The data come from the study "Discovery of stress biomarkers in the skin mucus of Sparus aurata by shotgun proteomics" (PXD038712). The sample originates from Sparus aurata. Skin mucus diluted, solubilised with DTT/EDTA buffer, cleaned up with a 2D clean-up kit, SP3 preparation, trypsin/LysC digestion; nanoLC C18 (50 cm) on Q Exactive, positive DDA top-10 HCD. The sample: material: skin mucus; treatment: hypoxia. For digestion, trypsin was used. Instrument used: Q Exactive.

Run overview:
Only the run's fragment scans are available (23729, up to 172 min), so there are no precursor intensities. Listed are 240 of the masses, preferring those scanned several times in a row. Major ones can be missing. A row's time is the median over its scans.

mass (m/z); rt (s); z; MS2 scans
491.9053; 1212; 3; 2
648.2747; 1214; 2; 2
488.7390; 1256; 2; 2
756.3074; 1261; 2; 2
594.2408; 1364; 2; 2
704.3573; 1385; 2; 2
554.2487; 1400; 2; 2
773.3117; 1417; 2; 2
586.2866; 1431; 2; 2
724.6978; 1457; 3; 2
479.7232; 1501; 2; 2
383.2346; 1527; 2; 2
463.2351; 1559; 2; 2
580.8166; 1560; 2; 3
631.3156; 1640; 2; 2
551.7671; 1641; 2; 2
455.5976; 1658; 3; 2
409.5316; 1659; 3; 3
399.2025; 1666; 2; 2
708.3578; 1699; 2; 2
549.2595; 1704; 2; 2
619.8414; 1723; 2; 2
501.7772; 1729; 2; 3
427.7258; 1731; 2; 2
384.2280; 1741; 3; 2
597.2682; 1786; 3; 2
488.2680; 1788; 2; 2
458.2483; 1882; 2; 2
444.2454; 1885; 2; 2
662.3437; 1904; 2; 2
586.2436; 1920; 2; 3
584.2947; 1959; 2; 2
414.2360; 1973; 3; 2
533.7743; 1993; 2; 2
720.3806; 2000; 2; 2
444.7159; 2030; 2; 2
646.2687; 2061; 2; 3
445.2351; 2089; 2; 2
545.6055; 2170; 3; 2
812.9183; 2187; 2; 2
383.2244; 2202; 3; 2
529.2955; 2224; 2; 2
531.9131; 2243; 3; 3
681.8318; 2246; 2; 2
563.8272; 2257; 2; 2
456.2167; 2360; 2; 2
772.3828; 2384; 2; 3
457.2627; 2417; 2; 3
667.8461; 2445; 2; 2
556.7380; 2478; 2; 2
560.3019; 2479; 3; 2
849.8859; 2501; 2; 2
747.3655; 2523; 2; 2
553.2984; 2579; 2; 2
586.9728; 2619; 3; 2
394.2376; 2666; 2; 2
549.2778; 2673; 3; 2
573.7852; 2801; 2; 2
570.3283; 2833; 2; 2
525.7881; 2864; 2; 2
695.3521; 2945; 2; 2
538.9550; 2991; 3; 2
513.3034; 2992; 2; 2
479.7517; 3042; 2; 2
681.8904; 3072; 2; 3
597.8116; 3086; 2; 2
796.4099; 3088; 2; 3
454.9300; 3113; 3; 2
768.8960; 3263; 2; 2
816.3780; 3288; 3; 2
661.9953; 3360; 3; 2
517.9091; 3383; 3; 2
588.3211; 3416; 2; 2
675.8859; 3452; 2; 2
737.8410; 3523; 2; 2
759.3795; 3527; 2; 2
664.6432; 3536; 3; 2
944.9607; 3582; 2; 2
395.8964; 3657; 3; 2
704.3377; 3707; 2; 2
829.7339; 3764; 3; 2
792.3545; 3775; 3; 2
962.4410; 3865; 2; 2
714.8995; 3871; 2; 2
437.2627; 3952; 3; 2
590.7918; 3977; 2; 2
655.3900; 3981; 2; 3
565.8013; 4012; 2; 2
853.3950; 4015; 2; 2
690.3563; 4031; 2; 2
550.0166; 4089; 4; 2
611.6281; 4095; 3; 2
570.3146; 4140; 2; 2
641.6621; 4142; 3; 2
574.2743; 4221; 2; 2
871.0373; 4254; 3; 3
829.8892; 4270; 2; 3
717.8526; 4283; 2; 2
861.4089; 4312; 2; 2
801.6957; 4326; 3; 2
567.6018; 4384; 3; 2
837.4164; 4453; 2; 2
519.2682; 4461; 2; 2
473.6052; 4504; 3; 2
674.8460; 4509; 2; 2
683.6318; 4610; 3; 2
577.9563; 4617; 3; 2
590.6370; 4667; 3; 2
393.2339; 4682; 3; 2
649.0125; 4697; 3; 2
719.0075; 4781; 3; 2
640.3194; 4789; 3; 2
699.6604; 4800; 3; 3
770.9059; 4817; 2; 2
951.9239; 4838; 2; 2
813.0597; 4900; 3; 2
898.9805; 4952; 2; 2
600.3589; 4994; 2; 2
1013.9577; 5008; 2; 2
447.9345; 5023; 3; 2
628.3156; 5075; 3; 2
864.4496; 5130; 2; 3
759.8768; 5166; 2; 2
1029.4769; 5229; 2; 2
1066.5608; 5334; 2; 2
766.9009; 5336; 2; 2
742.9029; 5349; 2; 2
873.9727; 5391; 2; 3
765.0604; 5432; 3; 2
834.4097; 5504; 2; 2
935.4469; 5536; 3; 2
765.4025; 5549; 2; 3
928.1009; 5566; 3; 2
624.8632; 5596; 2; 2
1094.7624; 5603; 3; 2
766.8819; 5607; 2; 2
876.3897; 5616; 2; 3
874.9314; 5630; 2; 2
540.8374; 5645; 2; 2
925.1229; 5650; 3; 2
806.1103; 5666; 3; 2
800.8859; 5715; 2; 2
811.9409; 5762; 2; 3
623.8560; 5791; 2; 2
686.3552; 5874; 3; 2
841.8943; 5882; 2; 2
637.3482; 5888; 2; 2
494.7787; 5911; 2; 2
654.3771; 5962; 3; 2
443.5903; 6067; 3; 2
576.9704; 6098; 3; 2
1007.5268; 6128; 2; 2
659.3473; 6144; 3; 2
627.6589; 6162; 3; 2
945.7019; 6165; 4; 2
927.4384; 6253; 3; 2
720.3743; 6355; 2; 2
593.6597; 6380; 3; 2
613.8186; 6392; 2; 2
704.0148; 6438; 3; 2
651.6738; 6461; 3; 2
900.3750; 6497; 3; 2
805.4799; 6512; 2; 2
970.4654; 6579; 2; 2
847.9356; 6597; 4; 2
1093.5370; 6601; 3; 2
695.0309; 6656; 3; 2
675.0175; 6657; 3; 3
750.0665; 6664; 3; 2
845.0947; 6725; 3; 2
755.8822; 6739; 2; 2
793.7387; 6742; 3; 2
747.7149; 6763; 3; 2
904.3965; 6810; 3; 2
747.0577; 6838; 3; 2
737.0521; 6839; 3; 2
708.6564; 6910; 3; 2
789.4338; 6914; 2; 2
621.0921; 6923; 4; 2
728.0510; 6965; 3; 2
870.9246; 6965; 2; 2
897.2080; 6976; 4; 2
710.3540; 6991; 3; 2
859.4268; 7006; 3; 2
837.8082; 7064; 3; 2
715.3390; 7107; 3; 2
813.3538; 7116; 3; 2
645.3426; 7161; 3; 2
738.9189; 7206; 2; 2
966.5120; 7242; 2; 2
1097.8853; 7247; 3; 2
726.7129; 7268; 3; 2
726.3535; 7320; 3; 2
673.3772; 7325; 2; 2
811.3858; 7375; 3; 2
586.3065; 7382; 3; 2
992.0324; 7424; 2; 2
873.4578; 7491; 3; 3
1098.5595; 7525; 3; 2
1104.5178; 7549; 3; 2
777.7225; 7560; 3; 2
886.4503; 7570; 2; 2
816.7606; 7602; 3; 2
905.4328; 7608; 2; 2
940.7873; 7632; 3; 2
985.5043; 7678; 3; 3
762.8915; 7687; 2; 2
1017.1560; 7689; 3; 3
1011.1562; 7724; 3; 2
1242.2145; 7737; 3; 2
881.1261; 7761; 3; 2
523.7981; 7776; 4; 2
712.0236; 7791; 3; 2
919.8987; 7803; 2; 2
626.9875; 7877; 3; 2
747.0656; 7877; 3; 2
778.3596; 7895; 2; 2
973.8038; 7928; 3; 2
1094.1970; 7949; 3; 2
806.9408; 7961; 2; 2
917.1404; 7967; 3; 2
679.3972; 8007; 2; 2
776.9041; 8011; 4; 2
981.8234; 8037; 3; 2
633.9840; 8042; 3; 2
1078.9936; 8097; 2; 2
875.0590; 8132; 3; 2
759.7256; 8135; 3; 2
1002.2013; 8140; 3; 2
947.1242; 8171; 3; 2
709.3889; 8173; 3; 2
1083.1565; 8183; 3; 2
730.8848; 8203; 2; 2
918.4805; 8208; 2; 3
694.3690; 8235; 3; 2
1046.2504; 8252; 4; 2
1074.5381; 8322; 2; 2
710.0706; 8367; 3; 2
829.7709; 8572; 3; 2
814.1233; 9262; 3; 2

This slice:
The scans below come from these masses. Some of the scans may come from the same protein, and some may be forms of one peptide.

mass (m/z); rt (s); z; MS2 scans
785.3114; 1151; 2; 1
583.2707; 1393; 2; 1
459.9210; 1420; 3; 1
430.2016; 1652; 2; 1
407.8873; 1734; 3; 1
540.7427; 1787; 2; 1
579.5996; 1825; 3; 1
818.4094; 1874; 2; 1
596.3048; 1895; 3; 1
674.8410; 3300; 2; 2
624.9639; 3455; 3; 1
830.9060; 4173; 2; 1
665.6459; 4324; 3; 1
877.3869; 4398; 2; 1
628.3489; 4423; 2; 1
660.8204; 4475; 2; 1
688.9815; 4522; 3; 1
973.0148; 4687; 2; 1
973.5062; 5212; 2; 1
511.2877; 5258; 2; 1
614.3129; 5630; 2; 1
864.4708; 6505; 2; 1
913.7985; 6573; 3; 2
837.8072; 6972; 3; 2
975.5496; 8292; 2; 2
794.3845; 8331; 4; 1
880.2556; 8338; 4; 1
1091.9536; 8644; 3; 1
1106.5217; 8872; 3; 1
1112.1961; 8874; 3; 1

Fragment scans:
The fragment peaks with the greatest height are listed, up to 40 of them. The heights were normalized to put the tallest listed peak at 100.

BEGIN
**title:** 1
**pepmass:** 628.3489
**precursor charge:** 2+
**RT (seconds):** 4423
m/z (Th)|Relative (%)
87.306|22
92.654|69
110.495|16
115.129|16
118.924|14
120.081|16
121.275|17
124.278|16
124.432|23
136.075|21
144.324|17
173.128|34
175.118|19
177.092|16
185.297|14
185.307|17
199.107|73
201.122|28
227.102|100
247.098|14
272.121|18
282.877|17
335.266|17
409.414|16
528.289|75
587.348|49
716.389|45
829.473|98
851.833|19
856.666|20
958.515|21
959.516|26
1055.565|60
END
Sequence: VTPEIEAELVR
Assignment confidence: very high
Fragment assignments:
y1 +R: 175.118
y5: 587.348
y6 +E: 716.389
y7 +I: 829.473
y8 +E: 958.515
y9 +P: 1055.565
y9(2+): 528.289
b2 +VT: 201.122
a2: 173.128
TP internal: 199.107
PE internal: 227.102

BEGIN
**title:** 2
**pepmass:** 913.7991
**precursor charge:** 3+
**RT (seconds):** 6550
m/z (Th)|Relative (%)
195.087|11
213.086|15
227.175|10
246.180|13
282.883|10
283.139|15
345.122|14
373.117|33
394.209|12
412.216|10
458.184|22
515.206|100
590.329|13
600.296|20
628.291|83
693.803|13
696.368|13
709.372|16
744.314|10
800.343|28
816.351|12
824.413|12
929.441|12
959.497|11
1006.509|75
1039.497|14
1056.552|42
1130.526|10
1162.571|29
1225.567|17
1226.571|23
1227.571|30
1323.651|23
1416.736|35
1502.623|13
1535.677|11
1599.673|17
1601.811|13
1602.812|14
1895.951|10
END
Sequence: [Acetyl]-MFHGIPVTGGVGGAPANKPELYEEVK
Assignment confidence: high
Fragment assignments:
y2 +VK: 246.180
y8: 1006.509
y12: 1416.736
y15 +GGA: 1601.811
y21(2+): 1056.552
b3 +[Acetyl]-MFH: 458.184
b4 +G: 515.206
b5 +I: 628.291
b7 +PV: 824.413
b10 +TGG: 1039.497
b14: 1323.651
a5: 600.296
HG internal: 195.087
PAN internal: 283.139
PVTGG internal: 412.216
y15 iso1: 1602.812

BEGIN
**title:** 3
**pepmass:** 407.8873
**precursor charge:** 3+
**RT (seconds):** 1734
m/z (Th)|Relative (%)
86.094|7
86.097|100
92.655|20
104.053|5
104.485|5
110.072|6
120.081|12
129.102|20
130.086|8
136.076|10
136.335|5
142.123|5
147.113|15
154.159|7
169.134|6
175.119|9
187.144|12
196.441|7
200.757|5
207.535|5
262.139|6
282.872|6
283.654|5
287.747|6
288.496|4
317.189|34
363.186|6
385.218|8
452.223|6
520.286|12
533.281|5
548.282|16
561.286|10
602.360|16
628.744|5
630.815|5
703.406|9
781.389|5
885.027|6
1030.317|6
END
Sequence: IDRYLPTTDK
Assignment confidence: very high
Fragment assignments:
y1 +K: 147.113
y2 +D: 262.139
y3 +T: 363.186
y5 +PT: 561.286
b3 +IDR: 385.218
b4 +Y: 548.282
y1-H2O: 129.102
y1-NH3: 130.086
a4: 520.286
Imm-L/I: 86.097
Imm-Y: 136.076

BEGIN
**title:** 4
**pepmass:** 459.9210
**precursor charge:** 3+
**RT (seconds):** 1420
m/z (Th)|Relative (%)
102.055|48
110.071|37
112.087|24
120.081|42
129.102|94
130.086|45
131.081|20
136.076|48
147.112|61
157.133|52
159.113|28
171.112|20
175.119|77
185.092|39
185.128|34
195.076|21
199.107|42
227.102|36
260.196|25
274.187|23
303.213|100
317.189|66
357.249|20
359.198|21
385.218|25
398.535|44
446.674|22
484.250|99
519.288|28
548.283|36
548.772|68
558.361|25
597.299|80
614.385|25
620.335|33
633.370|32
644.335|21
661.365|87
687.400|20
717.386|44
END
Compared with scan 3, the neutral mass is about 156.10 Da heavier. The peaks in common include scan 3's b3 and b4. Shifted by that mass: that scan's y1 to 303.213 (y2 here), y3 to 519.288 (y4 here), y5 to 717.386 (y6 here).
Sequence: IDRYLPTTDKR
Assignment confidence: very high
Fragment assignments:
y1 +R: 175.119
y2 +K: 303.213
y4 +TD: 519.288
y5 +T: 620.335
y6 +P: 717.386
y6(2+): 359.198
b3 +IDR: 385.218
b4 +Y: 548.283
b5 +L: 661.365
b5-NH3: 644.335
a5: 633.370
Imm-R-NH3: 112.087
Imm-Y: 136.076

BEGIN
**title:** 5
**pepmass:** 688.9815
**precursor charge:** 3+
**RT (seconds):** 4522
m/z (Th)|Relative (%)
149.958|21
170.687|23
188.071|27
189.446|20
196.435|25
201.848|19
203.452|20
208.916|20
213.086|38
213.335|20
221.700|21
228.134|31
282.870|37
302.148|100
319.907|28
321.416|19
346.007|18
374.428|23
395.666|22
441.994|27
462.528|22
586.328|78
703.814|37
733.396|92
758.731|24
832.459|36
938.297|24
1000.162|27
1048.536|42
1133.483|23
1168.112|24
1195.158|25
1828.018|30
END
Sequence: LNPHREEEGSAGELEDPW
Assignment confidence: low
Fragment assignments:
y2 +PW: 302.148
b2 +LN: 228.134
b13(2+): 703.814

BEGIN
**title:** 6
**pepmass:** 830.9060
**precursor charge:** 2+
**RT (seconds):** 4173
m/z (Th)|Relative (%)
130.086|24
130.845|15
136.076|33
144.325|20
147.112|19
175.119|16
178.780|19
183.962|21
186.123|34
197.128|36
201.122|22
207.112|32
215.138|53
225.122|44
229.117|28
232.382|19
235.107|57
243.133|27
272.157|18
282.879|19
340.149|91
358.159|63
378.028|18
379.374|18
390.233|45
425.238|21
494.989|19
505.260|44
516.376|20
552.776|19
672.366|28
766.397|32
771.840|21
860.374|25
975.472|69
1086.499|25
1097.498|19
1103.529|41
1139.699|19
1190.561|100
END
Sequence: ELDLSNNELQDSGVK
Assignment confidence: moderate
Alternative assignments: ELDLTNNDLQDSGVK - very low
The fragments do not clearly separate these candidates.
Fragment assignments for the first candidate:
y1 +K: 147.112
y4 +SGV: 390.233
y5 +D: 505.260
y10: 1103.529
y11 +S: 1190.561
b2 +EL: 243.133
b3 +D: 358.159
y1-NH3: 130.086
y10-NH3: 1086.499
b2-H2O: 225.122
b3-H2O: 340.149
a2: 215.138
LS internal: 201.122
LD internal: 229.117

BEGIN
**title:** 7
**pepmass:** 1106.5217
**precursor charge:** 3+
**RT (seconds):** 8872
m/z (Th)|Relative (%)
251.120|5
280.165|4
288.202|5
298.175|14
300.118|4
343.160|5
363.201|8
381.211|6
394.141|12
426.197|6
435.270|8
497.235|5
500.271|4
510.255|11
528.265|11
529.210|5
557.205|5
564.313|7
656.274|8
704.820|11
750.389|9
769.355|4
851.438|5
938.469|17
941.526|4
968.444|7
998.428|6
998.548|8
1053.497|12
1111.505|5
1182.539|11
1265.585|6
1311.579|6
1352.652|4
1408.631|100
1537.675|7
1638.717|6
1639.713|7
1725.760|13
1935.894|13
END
Sequence: MFDYVINDLTAVPISTEPEEDSTWEFLR
Assignment confidence: very high
Fragment assignments:
y2 +LR: 288.202
y3 +F: 435.270
y4 +E: 564.313
y5 +W: 750.389
y6 +T: 851.438
y7 +S: 938.469
y8 +D: 1053.497
y9 +E: 1182.539
y10 +E: 1311.579
y11 +P: 1408.631
y11(2+): 704.820
y12 +E: 1537.675
y13 +T: 1638.717
y14 +S: 1725.760
y16 +PI: 1935.894
y16(2+): 968.444
b3 +MFD: 394.141
b4 +Y: 557.205
b5 +V: 656.274
b6 +I: 769.355
b8 +ND: 998.428
b9 +L: 1111.505
b11-H2O: 1265.585
a2: 251.120
a4: 529.210
PIS-H2O internal: 280.165
PIS internal: 298.175
IND internal: 343.160
PISTE internal: 528.265
y13 iso1: 1639.713

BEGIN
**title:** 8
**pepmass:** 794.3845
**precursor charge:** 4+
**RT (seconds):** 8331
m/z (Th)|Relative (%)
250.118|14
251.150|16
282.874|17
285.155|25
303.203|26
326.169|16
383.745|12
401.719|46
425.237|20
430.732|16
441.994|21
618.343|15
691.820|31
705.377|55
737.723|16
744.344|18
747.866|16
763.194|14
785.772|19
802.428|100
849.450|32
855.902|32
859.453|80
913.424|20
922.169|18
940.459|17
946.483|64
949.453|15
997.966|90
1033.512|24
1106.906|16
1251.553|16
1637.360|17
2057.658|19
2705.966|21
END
Sequence: VANYC[Carbamidomethyl]SGHLLEHILSGGADFSSGPSSVEGVK
Assignment confidence: high
Fragment assignments:
y3 +GVK: 303.203
y6 +SVE: 618.343
y7 +S: 705.377
y8 +P: 802.428
y8(2+): 401.719
y9 +G: 859.453
y10 +S: 946.483
y11 +S: 1033.512
b3 +VAN: 285.155
b13(2+): 747.866
b18(2+): 940.459
b19(2+) +D: 997.966
HL internal: 251.150

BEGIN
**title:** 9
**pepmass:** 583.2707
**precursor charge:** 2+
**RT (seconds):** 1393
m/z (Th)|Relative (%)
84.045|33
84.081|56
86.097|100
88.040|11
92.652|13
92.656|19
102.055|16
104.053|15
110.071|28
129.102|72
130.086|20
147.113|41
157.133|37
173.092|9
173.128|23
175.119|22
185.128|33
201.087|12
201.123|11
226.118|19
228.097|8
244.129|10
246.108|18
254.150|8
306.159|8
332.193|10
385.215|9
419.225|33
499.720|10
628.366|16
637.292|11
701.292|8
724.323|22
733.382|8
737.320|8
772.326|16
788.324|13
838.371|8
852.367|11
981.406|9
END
Sequence: LAEC[Carbamidomethyl]C[Carbamidomethyl]ISANK
Assignment confidence: very high
Fragment assignments:
y1 +K: 147.113
y3 +AN: 332.193
y4 +S: 419.225
y7 +C[Carbamidomethyl]C[Carbamidomethyl]I: 852.367
y8 +E: 981.406
b2 +LA: 185.128
y1-H2O: 129.102
y1-NH3: 130.086
y2-NH3: 244.129
a2: 157.133
Imm-E-H2O: 84.045
Imm-K-NH3: 84.081
Imm-L/I: 86.097
Imm-E: 102.055

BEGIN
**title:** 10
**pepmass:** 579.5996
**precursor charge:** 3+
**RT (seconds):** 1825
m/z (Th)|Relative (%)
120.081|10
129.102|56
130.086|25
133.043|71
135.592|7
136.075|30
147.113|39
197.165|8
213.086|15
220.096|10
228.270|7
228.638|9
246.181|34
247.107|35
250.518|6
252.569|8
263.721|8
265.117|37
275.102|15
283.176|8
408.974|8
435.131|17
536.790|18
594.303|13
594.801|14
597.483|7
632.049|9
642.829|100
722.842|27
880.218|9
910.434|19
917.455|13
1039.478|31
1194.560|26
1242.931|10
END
Sequence: EYC[Carbamidomethyl]PDIQRQGDEVK
Assignment confidence: high
Fragment assignments:
y1 +K: 147.113
y2 +V: 246.181
y9(2+): 536.790
y10(2+) +D: 594.303
y11(2+) +P: 642.829
y12(2+) +C[Carbamidomethyl]: 722.842
y1-H2O: 129.102
y1-NH3: 130.086
b2-H2O: 275.102
b3-H2O: 435.131
a2: 265.117
PD internal: 213.086
Imm-C(cam): 133.043
Imm-Y: 136.075
y10(2+) iso1: 594.801

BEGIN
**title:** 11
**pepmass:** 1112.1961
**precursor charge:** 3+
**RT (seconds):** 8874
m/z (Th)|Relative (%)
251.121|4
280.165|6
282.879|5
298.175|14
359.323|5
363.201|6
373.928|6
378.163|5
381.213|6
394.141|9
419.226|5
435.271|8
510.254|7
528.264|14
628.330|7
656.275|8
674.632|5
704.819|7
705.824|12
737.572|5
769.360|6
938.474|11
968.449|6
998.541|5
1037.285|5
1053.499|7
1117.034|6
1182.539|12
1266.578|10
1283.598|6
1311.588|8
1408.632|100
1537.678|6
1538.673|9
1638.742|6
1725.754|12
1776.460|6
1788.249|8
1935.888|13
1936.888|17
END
Sequence: MFDYVINDLTAVP[Oxidation]ISTEPEEDSTWEFLR as its M+1 isotope
Assignment confidence: moderate
Alternative assignments: M[Oxidation]FDYVINDLTAVPISTEPEEDSTWEFLR as its M+1 isotope - very low
Too few site-determining ions to place the modification firmly.
Fragment assignments for the first candidate:
y3 +FLR: 435.271
y7: 938.474
y8 +D: 1053.499
y9 +E: 1182.539
y10 +E: 1311.588
y11 +P: 1408.632
y11(2+): 704.819
y12 +E: 1537.678
y13 +T: 1638.742
y14 +S: 1725.754
b3 +MFD: 394.141
b5 +YV: 656.275
b6 +I: 769.360
b11: 1283.598
b11-NH3: 1266.578
a2: 251.121
DYV internal: 378.163
y12 iso1: 1538.673

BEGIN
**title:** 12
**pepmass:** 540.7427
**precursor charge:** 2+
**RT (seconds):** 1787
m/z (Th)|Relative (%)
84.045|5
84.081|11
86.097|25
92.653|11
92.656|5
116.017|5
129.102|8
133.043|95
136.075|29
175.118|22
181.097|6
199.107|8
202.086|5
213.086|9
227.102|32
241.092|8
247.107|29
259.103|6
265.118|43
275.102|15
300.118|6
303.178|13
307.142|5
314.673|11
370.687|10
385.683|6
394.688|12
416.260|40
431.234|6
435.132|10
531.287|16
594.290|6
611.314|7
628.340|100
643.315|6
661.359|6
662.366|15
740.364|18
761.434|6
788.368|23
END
Sequence: EYC[Carbamidomethyl]PDIQR
Assignment confidence: very high
Fragment assignments:
y1 +R: 175.118
y2 +Q: 303.178
y3 +I: 416.260
y4 +D: 531.287
y5 +P: 628.340
y5(2+): 314.673
y6 +C[Carbamidomethyl]: 788.368
y6(2+): 394.688
y5-NH3: 611.314
y6-H2O(2+): 385.683
b2-H2O: 275.102
b3-H2O: 435.132
a2: 265.118
PD internal: 213.086
Imm-E-H2O: 84.045
Imm-L/I: 86.097
Imm-C(cam): 133.043
Imm-Y: 136.075

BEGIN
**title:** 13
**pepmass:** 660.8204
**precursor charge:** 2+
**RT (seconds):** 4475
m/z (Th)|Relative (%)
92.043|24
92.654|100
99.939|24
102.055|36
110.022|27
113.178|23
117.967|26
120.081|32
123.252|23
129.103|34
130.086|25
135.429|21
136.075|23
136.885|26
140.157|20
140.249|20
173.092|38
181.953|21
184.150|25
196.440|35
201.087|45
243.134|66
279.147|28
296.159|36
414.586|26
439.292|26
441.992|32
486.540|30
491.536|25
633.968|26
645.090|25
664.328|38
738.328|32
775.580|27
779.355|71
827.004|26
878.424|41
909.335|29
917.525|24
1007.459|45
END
Sequence: EALEVDWTTEK
Assignment confidence: very high
Fragment assignments:
y5: 664.328
y6 +D: 779.355
y7 +V: 878.424
y8 +E: 1007.459
b2 +EA: 201.087
y1-H2O: 129.103
y1-NH3: 130.086
b3-H2O: 296.159
a1: 102.055
a2: 173.092

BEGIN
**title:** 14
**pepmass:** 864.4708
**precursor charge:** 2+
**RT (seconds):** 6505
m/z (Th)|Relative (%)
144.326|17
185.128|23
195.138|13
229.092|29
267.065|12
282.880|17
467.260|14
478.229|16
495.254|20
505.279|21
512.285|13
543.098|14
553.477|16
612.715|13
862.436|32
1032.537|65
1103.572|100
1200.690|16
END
Sequence: LAVNNIAGIEEVNMIK
Assignment confidence: high
Fragment assignments:
y4: 505.279
y7 +EEV: 862.436
y9 +GI: 1032.537
y10 +A: 1103.572
b2 +LA: 185.128
b5 +VNN: 512.285
b5-NH3: 495.254
NN internal: 229.092

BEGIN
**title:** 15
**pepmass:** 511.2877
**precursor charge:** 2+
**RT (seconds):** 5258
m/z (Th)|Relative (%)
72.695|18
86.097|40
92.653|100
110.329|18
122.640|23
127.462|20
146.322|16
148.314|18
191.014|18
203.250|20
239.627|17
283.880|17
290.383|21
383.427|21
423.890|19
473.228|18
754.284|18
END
Sequence: no peptide assigned

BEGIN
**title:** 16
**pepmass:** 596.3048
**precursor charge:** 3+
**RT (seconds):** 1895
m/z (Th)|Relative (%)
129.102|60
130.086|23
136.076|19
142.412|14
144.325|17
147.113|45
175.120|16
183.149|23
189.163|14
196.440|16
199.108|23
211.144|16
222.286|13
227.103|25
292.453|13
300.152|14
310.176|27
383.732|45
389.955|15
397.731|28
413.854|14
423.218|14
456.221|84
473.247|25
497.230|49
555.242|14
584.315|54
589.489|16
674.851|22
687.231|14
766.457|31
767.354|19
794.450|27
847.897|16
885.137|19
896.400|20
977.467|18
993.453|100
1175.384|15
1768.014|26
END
Sequence: RSPDKPLPEVNDEYK
Assignment confidence: very high
Fragment assignments:
y1 +K: 147.113
y2 +Y: 310.176
y6: 767.354
y7 +E: 896.400
y8 +P: 993.453
y8(2+): 497.230
b4: 456.221
b5 +K: 584.315
b7 +PL: 794.450
b7(2+): 397.731
b12(2+): 674.851
y1-H2O: 129.102
y1-NH3: 130.086
a7: 766.457
PL-CO internal: 183.149
PE-CO internal: 199.108
PL internal: 211.144
PE internal: 227.103
PEVND internal: 555.242
Imm-Y: 136.076

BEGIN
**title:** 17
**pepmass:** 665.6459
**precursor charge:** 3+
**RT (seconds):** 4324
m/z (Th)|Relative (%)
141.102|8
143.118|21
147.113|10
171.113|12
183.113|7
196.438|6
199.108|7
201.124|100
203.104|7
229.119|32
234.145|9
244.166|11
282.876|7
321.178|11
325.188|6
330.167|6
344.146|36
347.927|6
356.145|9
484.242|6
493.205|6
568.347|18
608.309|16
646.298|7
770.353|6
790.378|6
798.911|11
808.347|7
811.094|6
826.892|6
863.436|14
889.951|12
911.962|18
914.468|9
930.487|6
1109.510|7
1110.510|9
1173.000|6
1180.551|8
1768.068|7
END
Sequence: DLDLTEQAC[Carbamidomethyl]SHLQYSSK
Assignment confidence: high
Fragment assignments:
y1 +K: 147.113
y2 +S: 234.145
y3 +S: 321.178
y4 +Y: 484.242
y9: 1109.510
y10 +A: 1180.551
b2 +DL: 229.119
b3 +D: 344.146
y11-NH3(2+): 646.298
a2: 201.124
DLT internal: 330.167
y9 iso1: 1110.510

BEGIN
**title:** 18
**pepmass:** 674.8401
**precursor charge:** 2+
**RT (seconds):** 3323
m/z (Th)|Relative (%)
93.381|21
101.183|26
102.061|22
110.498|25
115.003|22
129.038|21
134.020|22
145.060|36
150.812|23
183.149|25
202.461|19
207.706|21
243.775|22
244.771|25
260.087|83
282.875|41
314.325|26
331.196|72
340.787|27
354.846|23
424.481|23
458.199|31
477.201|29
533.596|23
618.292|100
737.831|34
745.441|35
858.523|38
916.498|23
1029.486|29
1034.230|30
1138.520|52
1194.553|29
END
Sequence: SGDAC[Carbamidomethyl]ITVLTPSK
Assignment confidence: high
Fragment assignments:
y3 +PSK: 331.196
y7: 745.441
y8 +I: 858.523
b2 +SG: 145.060
b3 +D: 260.087

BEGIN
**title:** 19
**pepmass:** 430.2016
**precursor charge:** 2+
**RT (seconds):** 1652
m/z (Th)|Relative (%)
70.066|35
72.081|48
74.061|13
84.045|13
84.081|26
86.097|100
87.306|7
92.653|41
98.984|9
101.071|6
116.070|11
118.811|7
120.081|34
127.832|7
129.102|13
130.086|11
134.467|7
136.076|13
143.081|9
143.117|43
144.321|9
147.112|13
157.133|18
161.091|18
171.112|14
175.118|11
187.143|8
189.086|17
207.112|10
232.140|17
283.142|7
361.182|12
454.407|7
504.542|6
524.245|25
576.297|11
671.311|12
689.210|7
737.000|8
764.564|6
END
Sequence: TSFYEGR
Assignment confidence: very high
Fragment assignments:
y1 +R: 175.118
y2 +G: 232.140
y3 +E: 361.182
y4 +Y: 524.245
y5 +F: 671.311
b2 +TS: 189.086
a1: 74.061
a2: 161.091
Imm-E-H2O: 84.045
Imm-F: 120.081
Imm-Y: 136.076

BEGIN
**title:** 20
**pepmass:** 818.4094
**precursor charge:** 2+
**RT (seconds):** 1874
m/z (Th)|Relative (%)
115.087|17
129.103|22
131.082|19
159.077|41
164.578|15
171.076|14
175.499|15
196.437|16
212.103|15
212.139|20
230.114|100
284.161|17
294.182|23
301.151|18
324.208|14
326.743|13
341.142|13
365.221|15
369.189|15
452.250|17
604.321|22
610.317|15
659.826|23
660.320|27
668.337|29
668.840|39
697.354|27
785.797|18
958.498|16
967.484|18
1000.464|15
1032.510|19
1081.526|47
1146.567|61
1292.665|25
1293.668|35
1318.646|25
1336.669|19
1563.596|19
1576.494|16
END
Sequence: SAAAPRN[Deamidated]GNVSSASAFK
Assignment confidence: high
Fragment assignments:
y2 +FK: 294.182
y3 +A: 365.221
y4 +S: 452.250
y6 +SA: 610.317
y7 +S: 697.354
y10 +GNV: 967.484
y13(2+) +PRN[Deamidated]: 668.337
b2 +SA: 159.077
b3 +A: 230.114
b4 +A: 301.151
y1-H2O: 129.103
y13-NH3: 1318.646
y13-NH3(2+): 659.826
b3-H2O: 212.103
a2: 131.082
PRN[Deamidated] internal: 369.189
y13(2+) iso1: 668.840

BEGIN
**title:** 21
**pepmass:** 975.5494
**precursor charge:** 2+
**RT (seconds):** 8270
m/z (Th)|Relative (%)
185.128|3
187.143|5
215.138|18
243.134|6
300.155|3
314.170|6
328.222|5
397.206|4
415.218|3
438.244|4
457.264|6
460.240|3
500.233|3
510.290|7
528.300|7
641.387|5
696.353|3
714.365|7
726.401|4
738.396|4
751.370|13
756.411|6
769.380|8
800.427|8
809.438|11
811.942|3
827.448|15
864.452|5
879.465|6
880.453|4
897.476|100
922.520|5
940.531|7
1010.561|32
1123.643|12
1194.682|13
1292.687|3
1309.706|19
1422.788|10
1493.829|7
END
Sequence: TLLEALDAILPPSRPTDK
Assignment confidence: very high
Fragment assignments:
y4: 460.240
y7 +PSR: 800.427
y8 +P: 897.476
y9 +L: 1010.561
y10 +I: 1123.643
y11 +A: 1194.682
y12 +D: 1309.706
y13 +L: 1422.788
y14 +A: 1493.829
y15(2+) +E: 811.942
b2 +TL: 215.138
b3 +L: 328.222
b4 +E: 457.264
b5 +A: 528.300
b6 +L: 641.387
b7 +D: 756.411
b8 +A: 827.448
b9 +I: 940.531
y8-H2O: 879.465
y8-NH3: 880.453
y12-NH3: 1292.687
b5-H2O: 510.290
b7-H2O: 738.396
b8-H2O: 809.438
b9-H2O: 922.520
a2: 187.143
AL internal: 185.128
LE internal: 243.134
ALD internal: 300.155
LEA internal: 314.170
PPSR internal: 438.244

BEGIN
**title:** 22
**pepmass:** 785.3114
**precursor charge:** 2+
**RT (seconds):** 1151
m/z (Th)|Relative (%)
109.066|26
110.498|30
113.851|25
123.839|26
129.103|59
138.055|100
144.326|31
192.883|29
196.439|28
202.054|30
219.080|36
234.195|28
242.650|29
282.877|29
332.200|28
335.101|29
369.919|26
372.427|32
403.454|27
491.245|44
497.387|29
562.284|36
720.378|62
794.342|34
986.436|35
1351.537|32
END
Sequence: AM[Oxidation]ENGNMDEASQEK
Assignment confidence: low
Fragment assignments:
y4: 491.245
y5 +A: 562.284
y12: 1351.537
b2 +AM[Oxidation]: 219.080
y1-H2O: 129.103

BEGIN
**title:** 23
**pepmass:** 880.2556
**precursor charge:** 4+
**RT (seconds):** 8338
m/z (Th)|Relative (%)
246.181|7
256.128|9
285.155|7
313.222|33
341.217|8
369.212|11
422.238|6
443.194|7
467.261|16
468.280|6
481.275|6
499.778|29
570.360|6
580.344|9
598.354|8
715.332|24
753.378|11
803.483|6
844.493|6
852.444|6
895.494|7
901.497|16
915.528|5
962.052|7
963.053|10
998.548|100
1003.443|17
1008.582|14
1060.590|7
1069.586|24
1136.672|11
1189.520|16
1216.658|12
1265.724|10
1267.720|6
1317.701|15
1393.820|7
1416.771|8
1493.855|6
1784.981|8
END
Sequence: IGGIGTVPVGRVETGVLKPGTLVTFAPPNLTTEVK
Assignment confidence: high
Fragment assignments:
y2 +VK: 246.181
y8: 901.497
y9 +P: 998.548
y9(2+): 499.778
y10 +A: 1069.586
y11 +F: 1216.658
y12 +T: 1317.701
y13 +V: 1416.771
y17: 1784.981
b4: 341.217
b7 +GTV: 598.354
b6-H2O: 481.275
b7-H2O: 580.344
a4: 313.222
a7: 570.360
PGT internal: 256.128
GGIG internal: 285.155
PGTL internal: 369.212
PPNL internal: 422.238
PGTLV internal: 468.280

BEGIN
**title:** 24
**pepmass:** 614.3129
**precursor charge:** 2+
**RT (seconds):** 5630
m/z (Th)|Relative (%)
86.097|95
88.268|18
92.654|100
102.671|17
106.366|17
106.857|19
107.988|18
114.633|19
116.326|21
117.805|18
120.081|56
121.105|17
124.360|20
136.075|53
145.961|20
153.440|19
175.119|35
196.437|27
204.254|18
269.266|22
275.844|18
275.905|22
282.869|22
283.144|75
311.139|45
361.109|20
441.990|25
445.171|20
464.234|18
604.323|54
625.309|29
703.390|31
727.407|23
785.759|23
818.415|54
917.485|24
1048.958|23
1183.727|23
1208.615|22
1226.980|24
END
Sequence: YFVDVGAMAVR
Assignment confidence: very high
Fragment assignments:
y1 +R: 175.119
y6: 604.323
y7 +V: 703.390
y8 +D: 818.415
y9 +V: 917.485
b2 +YF: 311.139
a2: 283.144
Imm-F: 120.081
Imm-Y: 136.075

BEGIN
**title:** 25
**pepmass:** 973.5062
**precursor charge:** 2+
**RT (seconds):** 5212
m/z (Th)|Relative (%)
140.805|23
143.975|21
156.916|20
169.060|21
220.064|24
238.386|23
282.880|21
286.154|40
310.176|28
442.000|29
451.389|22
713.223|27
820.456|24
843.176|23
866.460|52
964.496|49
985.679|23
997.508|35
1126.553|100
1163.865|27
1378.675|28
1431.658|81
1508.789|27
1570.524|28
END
Sequence: VN[Deamidated]GRPLEMVEPATLQYK
Assignment confidence: high
Fragment assignments:
y2 +YK: 310.176
y7: 820.456
y15(2+): 866.460
b9: 997.508
b10 +E: 1126.553
b14: 1508.789
b13-NH3: 1378.675
prec-H2O(2+): 964.496

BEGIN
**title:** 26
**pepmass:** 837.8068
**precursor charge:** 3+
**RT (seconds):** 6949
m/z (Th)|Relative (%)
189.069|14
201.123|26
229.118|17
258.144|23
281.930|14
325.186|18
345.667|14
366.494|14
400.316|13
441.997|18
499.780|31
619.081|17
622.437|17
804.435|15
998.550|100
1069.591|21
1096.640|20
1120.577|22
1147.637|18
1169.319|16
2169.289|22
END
Compared with scan 23, this peptide measures about 1006.59 Da lighter. Recurring here: scan 23's y9, y9(2+) and y10.
Sequence: VETGVLKPGTLVTFAPPNLTTEVK
Assignment confidence: low
Fragment assignments:
y9: 998.550
y9(2+): 499.780
y10 +A: 1069.591
b2 +VE: 229.118
a2: 201.123
TGV internal: 258.144
PNL internal: 325.186

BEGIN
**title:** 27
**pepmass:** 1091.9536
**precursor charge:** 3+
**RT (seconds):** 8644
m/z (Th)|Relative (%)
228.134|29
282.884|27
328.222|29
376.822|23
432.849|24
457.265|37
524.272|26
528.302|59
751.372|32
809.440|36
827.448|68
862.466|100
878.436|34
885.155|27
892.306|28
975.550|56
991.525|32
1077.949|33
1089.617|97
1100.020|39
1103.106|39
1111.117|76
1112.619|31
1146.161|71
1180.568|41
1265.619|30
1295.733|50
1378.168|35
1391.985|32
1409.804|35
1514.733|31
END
Compared with scan 21, the neutral mass is about 1323.75 Da heavier. Shared peaks include scan 21's b3, b4, b5 and b8.
Sequence: TLLEALDAILPPSRPTDKPLRLPLQ[Deamidated]DVYK
Assignment confidence: low
Alternative assignments: TLLEALDAILPPSRPTDKPLRLPLQDVYK as its M+1 isotope - very low
A deamidated peptide is hard to tell from a heavier isotope of the unmodified one.
Fragment assignments for the first candidate:
y4: 524.272
y19(2+): 1111.117
b3 +TLL: 328.222
b4 +E: 457.265
b5 +A: 528.302
b8 +LDA: 827.448
b8-H2O: 809.440

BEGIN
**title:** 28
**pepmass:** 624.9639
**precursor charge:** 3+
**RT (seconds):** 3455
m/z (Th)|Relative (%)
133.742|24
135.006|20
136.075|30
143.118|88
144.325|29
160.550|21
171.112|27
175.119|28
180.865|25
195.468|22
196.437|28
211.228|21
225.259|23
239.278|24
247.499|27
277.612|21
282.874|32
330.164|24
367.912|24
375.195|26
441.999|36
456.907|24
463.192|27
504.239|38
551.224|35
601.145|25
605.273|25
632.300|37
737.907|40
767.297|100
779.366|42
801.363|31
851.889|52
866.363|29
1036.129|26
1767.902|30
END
Sequence: GLTLLDHEQVSEESC[Carbamidomethyl]R
Assignment confidence: high
Fragment assignments:
y1 +R: 175.119
y4 +ESC[Carbamidomethyl]: 551.224
y6 +SE: 767.297
y7 +V: 866.363
y13(2+): 801.363
y14(2+) +T: 851.889
b2 +GL: 171.112
a2: 143.118

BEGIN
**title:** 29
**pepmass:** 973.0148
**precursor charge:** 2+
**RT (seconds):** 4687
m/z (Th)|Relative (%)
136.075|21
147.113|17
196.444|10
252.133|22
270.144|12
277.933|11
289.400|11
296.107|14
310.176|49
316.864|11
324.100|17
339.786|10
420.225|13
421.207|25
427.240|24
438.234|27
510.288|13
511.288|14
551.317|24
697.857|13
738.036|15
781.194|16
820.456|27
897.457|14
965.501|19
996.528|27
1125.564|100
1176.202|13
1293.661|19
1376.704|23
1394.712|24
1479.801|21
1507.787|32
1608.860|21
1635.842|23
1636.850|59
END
Relative to scan 25, the neutral mass is about 0.98 Da lighter. The peaks in common include that scan's y2 and y7. Shifted by that mass: that scan's b9 to 996.528, b10 to 1125.564, b14 to 1507.787.
Sequence: VNGRPLEMVEPATLQYK
Assignment confidence: very high
Fragment assignments:
y1 +K: 147.113
y2 +Y: 310.176
y3 +Q: 438.234
y4 +L: 551.317
y7 +PAT: 820.456
b4: 427.240
b8: 897.457
b9 +V: 996.528
b10 +E: 1125.564
b12 +PA: 1293.661
b13 +T: 1394.712
b13(2+): 697.857
b14 +L: 1507.787
b15 +Q: 1635.842
y3-H2O: 420.225
y3-NH3: 421.207
b13-H2O: 1376.704
a14: 1479.801
PAT-H2O internal: 252.133
PAT internal: 270.144
PATLQ internal: 511.288
Imm-Y: 136.075

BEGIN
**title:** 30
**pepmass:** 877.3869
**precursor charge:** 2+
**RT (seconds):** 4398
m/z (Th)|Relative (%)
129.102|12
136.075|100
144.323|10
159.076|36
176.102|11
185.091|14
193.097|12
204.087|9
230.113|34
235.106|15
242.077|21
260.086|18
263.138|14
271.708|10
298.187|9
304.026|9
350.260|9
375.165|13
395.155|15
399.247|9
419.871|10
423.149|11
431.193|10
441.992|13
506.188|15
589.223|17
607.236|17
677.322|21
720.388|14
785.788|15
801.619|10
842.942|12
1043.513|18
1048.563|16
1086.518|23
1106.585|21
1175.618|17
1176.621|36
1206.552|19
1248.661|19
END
Sequence: unknown

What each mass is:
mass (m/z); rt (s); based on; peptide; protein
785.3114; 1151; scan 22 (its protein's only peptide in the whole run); AM[Oxidation]ENGNMDEASQEK (uncertain); OSBPL2, if the peptide is right (rests on one peptide)
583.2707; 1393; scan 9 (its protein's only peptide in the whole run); LAEC[Carbamidomethyl]C[Carbamidomethyl]ISANK; CNOT10 (rests on one peptide)
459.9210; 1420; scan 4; IDRYLPTTDKR; SMS
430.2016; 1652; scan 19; TSFYEGR; Zgc:136872 (A0A671WTC6)
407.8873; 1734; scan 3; IDRYLPTTDK; SMS
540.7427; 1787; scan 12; EYC[Carbamidomethyl]PDIQR; Envoplakin-like (A0A671TZM8)
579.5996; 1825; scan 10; EYC[Carbamidomethyl]PDIQRQGDEVK; Envoplakin-like (A0A671TZM8)
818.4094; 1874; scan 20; SAAAPRN[Deamidated]GNVSSASAFK; PDLIM5
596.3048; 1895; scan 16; RSPDKPLPEVNDEYK; SSB
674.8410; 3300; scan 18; SGDAC[Carbamidomethyl]ITVLTPSK; Elongation factor 1-alpha (A0A671YTW0)
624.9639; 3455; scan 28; GLTLLDHEQVSEESC[Carbamidomethyl]R; SAE1
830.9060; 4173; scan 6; ELDLSNNELQDSGVK (uncertain); -
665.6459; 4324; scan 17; DLDLTEQAC[Carbamidomethyl]SHLQYSSK; Envoplakin-like (A0A671TZM8)
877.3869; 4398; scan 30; no label; -
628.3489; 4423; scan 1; VTPEIEAELVR; Envoplakin-like (A0A671TZM8)
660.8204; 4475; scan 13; EALEVDWTTEK; SAE1
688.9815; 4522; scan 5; LNPHREEEGSAGELEDPW (uncertain); ppm1bb, if the peptide is right
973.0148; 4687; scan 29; VNGRPLEMVEPATLQYK; RPS16
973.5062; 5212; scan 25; VN[Deamidated]GRPLEMVEPATLQYK; RPS16
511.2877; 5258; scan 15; no label; -
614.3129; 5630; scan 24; YFVDVGAMAVR; TCP1
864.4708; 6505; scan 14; LAVNNIAGIEEVNMIK; Transcription factor BTF3 (A0A671VFF9)
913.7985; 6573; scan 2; [Acetyl]-MFHGIPVTGGVGGAPANKPELYEEVK; VPS28
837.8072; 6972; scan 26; VETGVLKPGTLVTFAPPNLTTEVK (uncertain); Elongation factor 1-alpha (A0A671YTW0), if the peptide is right
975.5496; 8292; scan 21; TLLEALDAILPPSRPTDK; Elongation factor 1-alpha (A0A671YTW0)
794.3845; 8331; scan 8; VANYC[Carbamidomethyl]SGHLLEHILSGGADFSSGPSSVEGVK; ppm1bb
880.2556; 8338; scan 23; IGGIGTVPVGRVETGVLKPGTLVTFAPPNLTTEVK; Elongation factor 1-alpha (A0A671YTW0)
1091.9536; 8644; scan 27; TLLEALDAILPPSRPTDKPLRLPLQ[Deamidated]DVYK (uncertain); Elongation factor 1-alpha (A0A671YTW0), if the peptide is right
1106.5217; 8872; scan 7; MFDYVINDLTAVPISTEPEEDSTWEFLR; SMS
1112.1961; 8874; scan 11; MFDYVINDLTAVP[Oxidation]ISTEPEEDSTWEFLR as its M+1 isotope (site uncertain); SMS

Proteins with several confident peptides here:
- Scans 1, 10, 12 and 17: 4 peptides of Envoplakin-like (LOC115575925, A0A671TZM8). These scans cover residues 369-399 and 881-891 of its 1709 residues.
- Scans 3, 4, 7 and 11: 3 peptides of Spermine synthase (SMS, A0A671TST9). These scans cover residues 117-127 and 266-293 of its 360 residues.
- Scans 13 and 28: 2 peptides of SUMO-activating enzyme subunit 1 (SAE1, A0A671WGM5). These scans cover residues 63-78 and 220-230 of its 348 residues.
- Scans 18, 21 and 23: 3 peptides of Elongation factor 1-alpha (LOC115578801, A0A671YTW0). These scans cover residues 227-244, 256-290 and 396-408 of its 462 residues. Scans 26 and 27 may belong here too.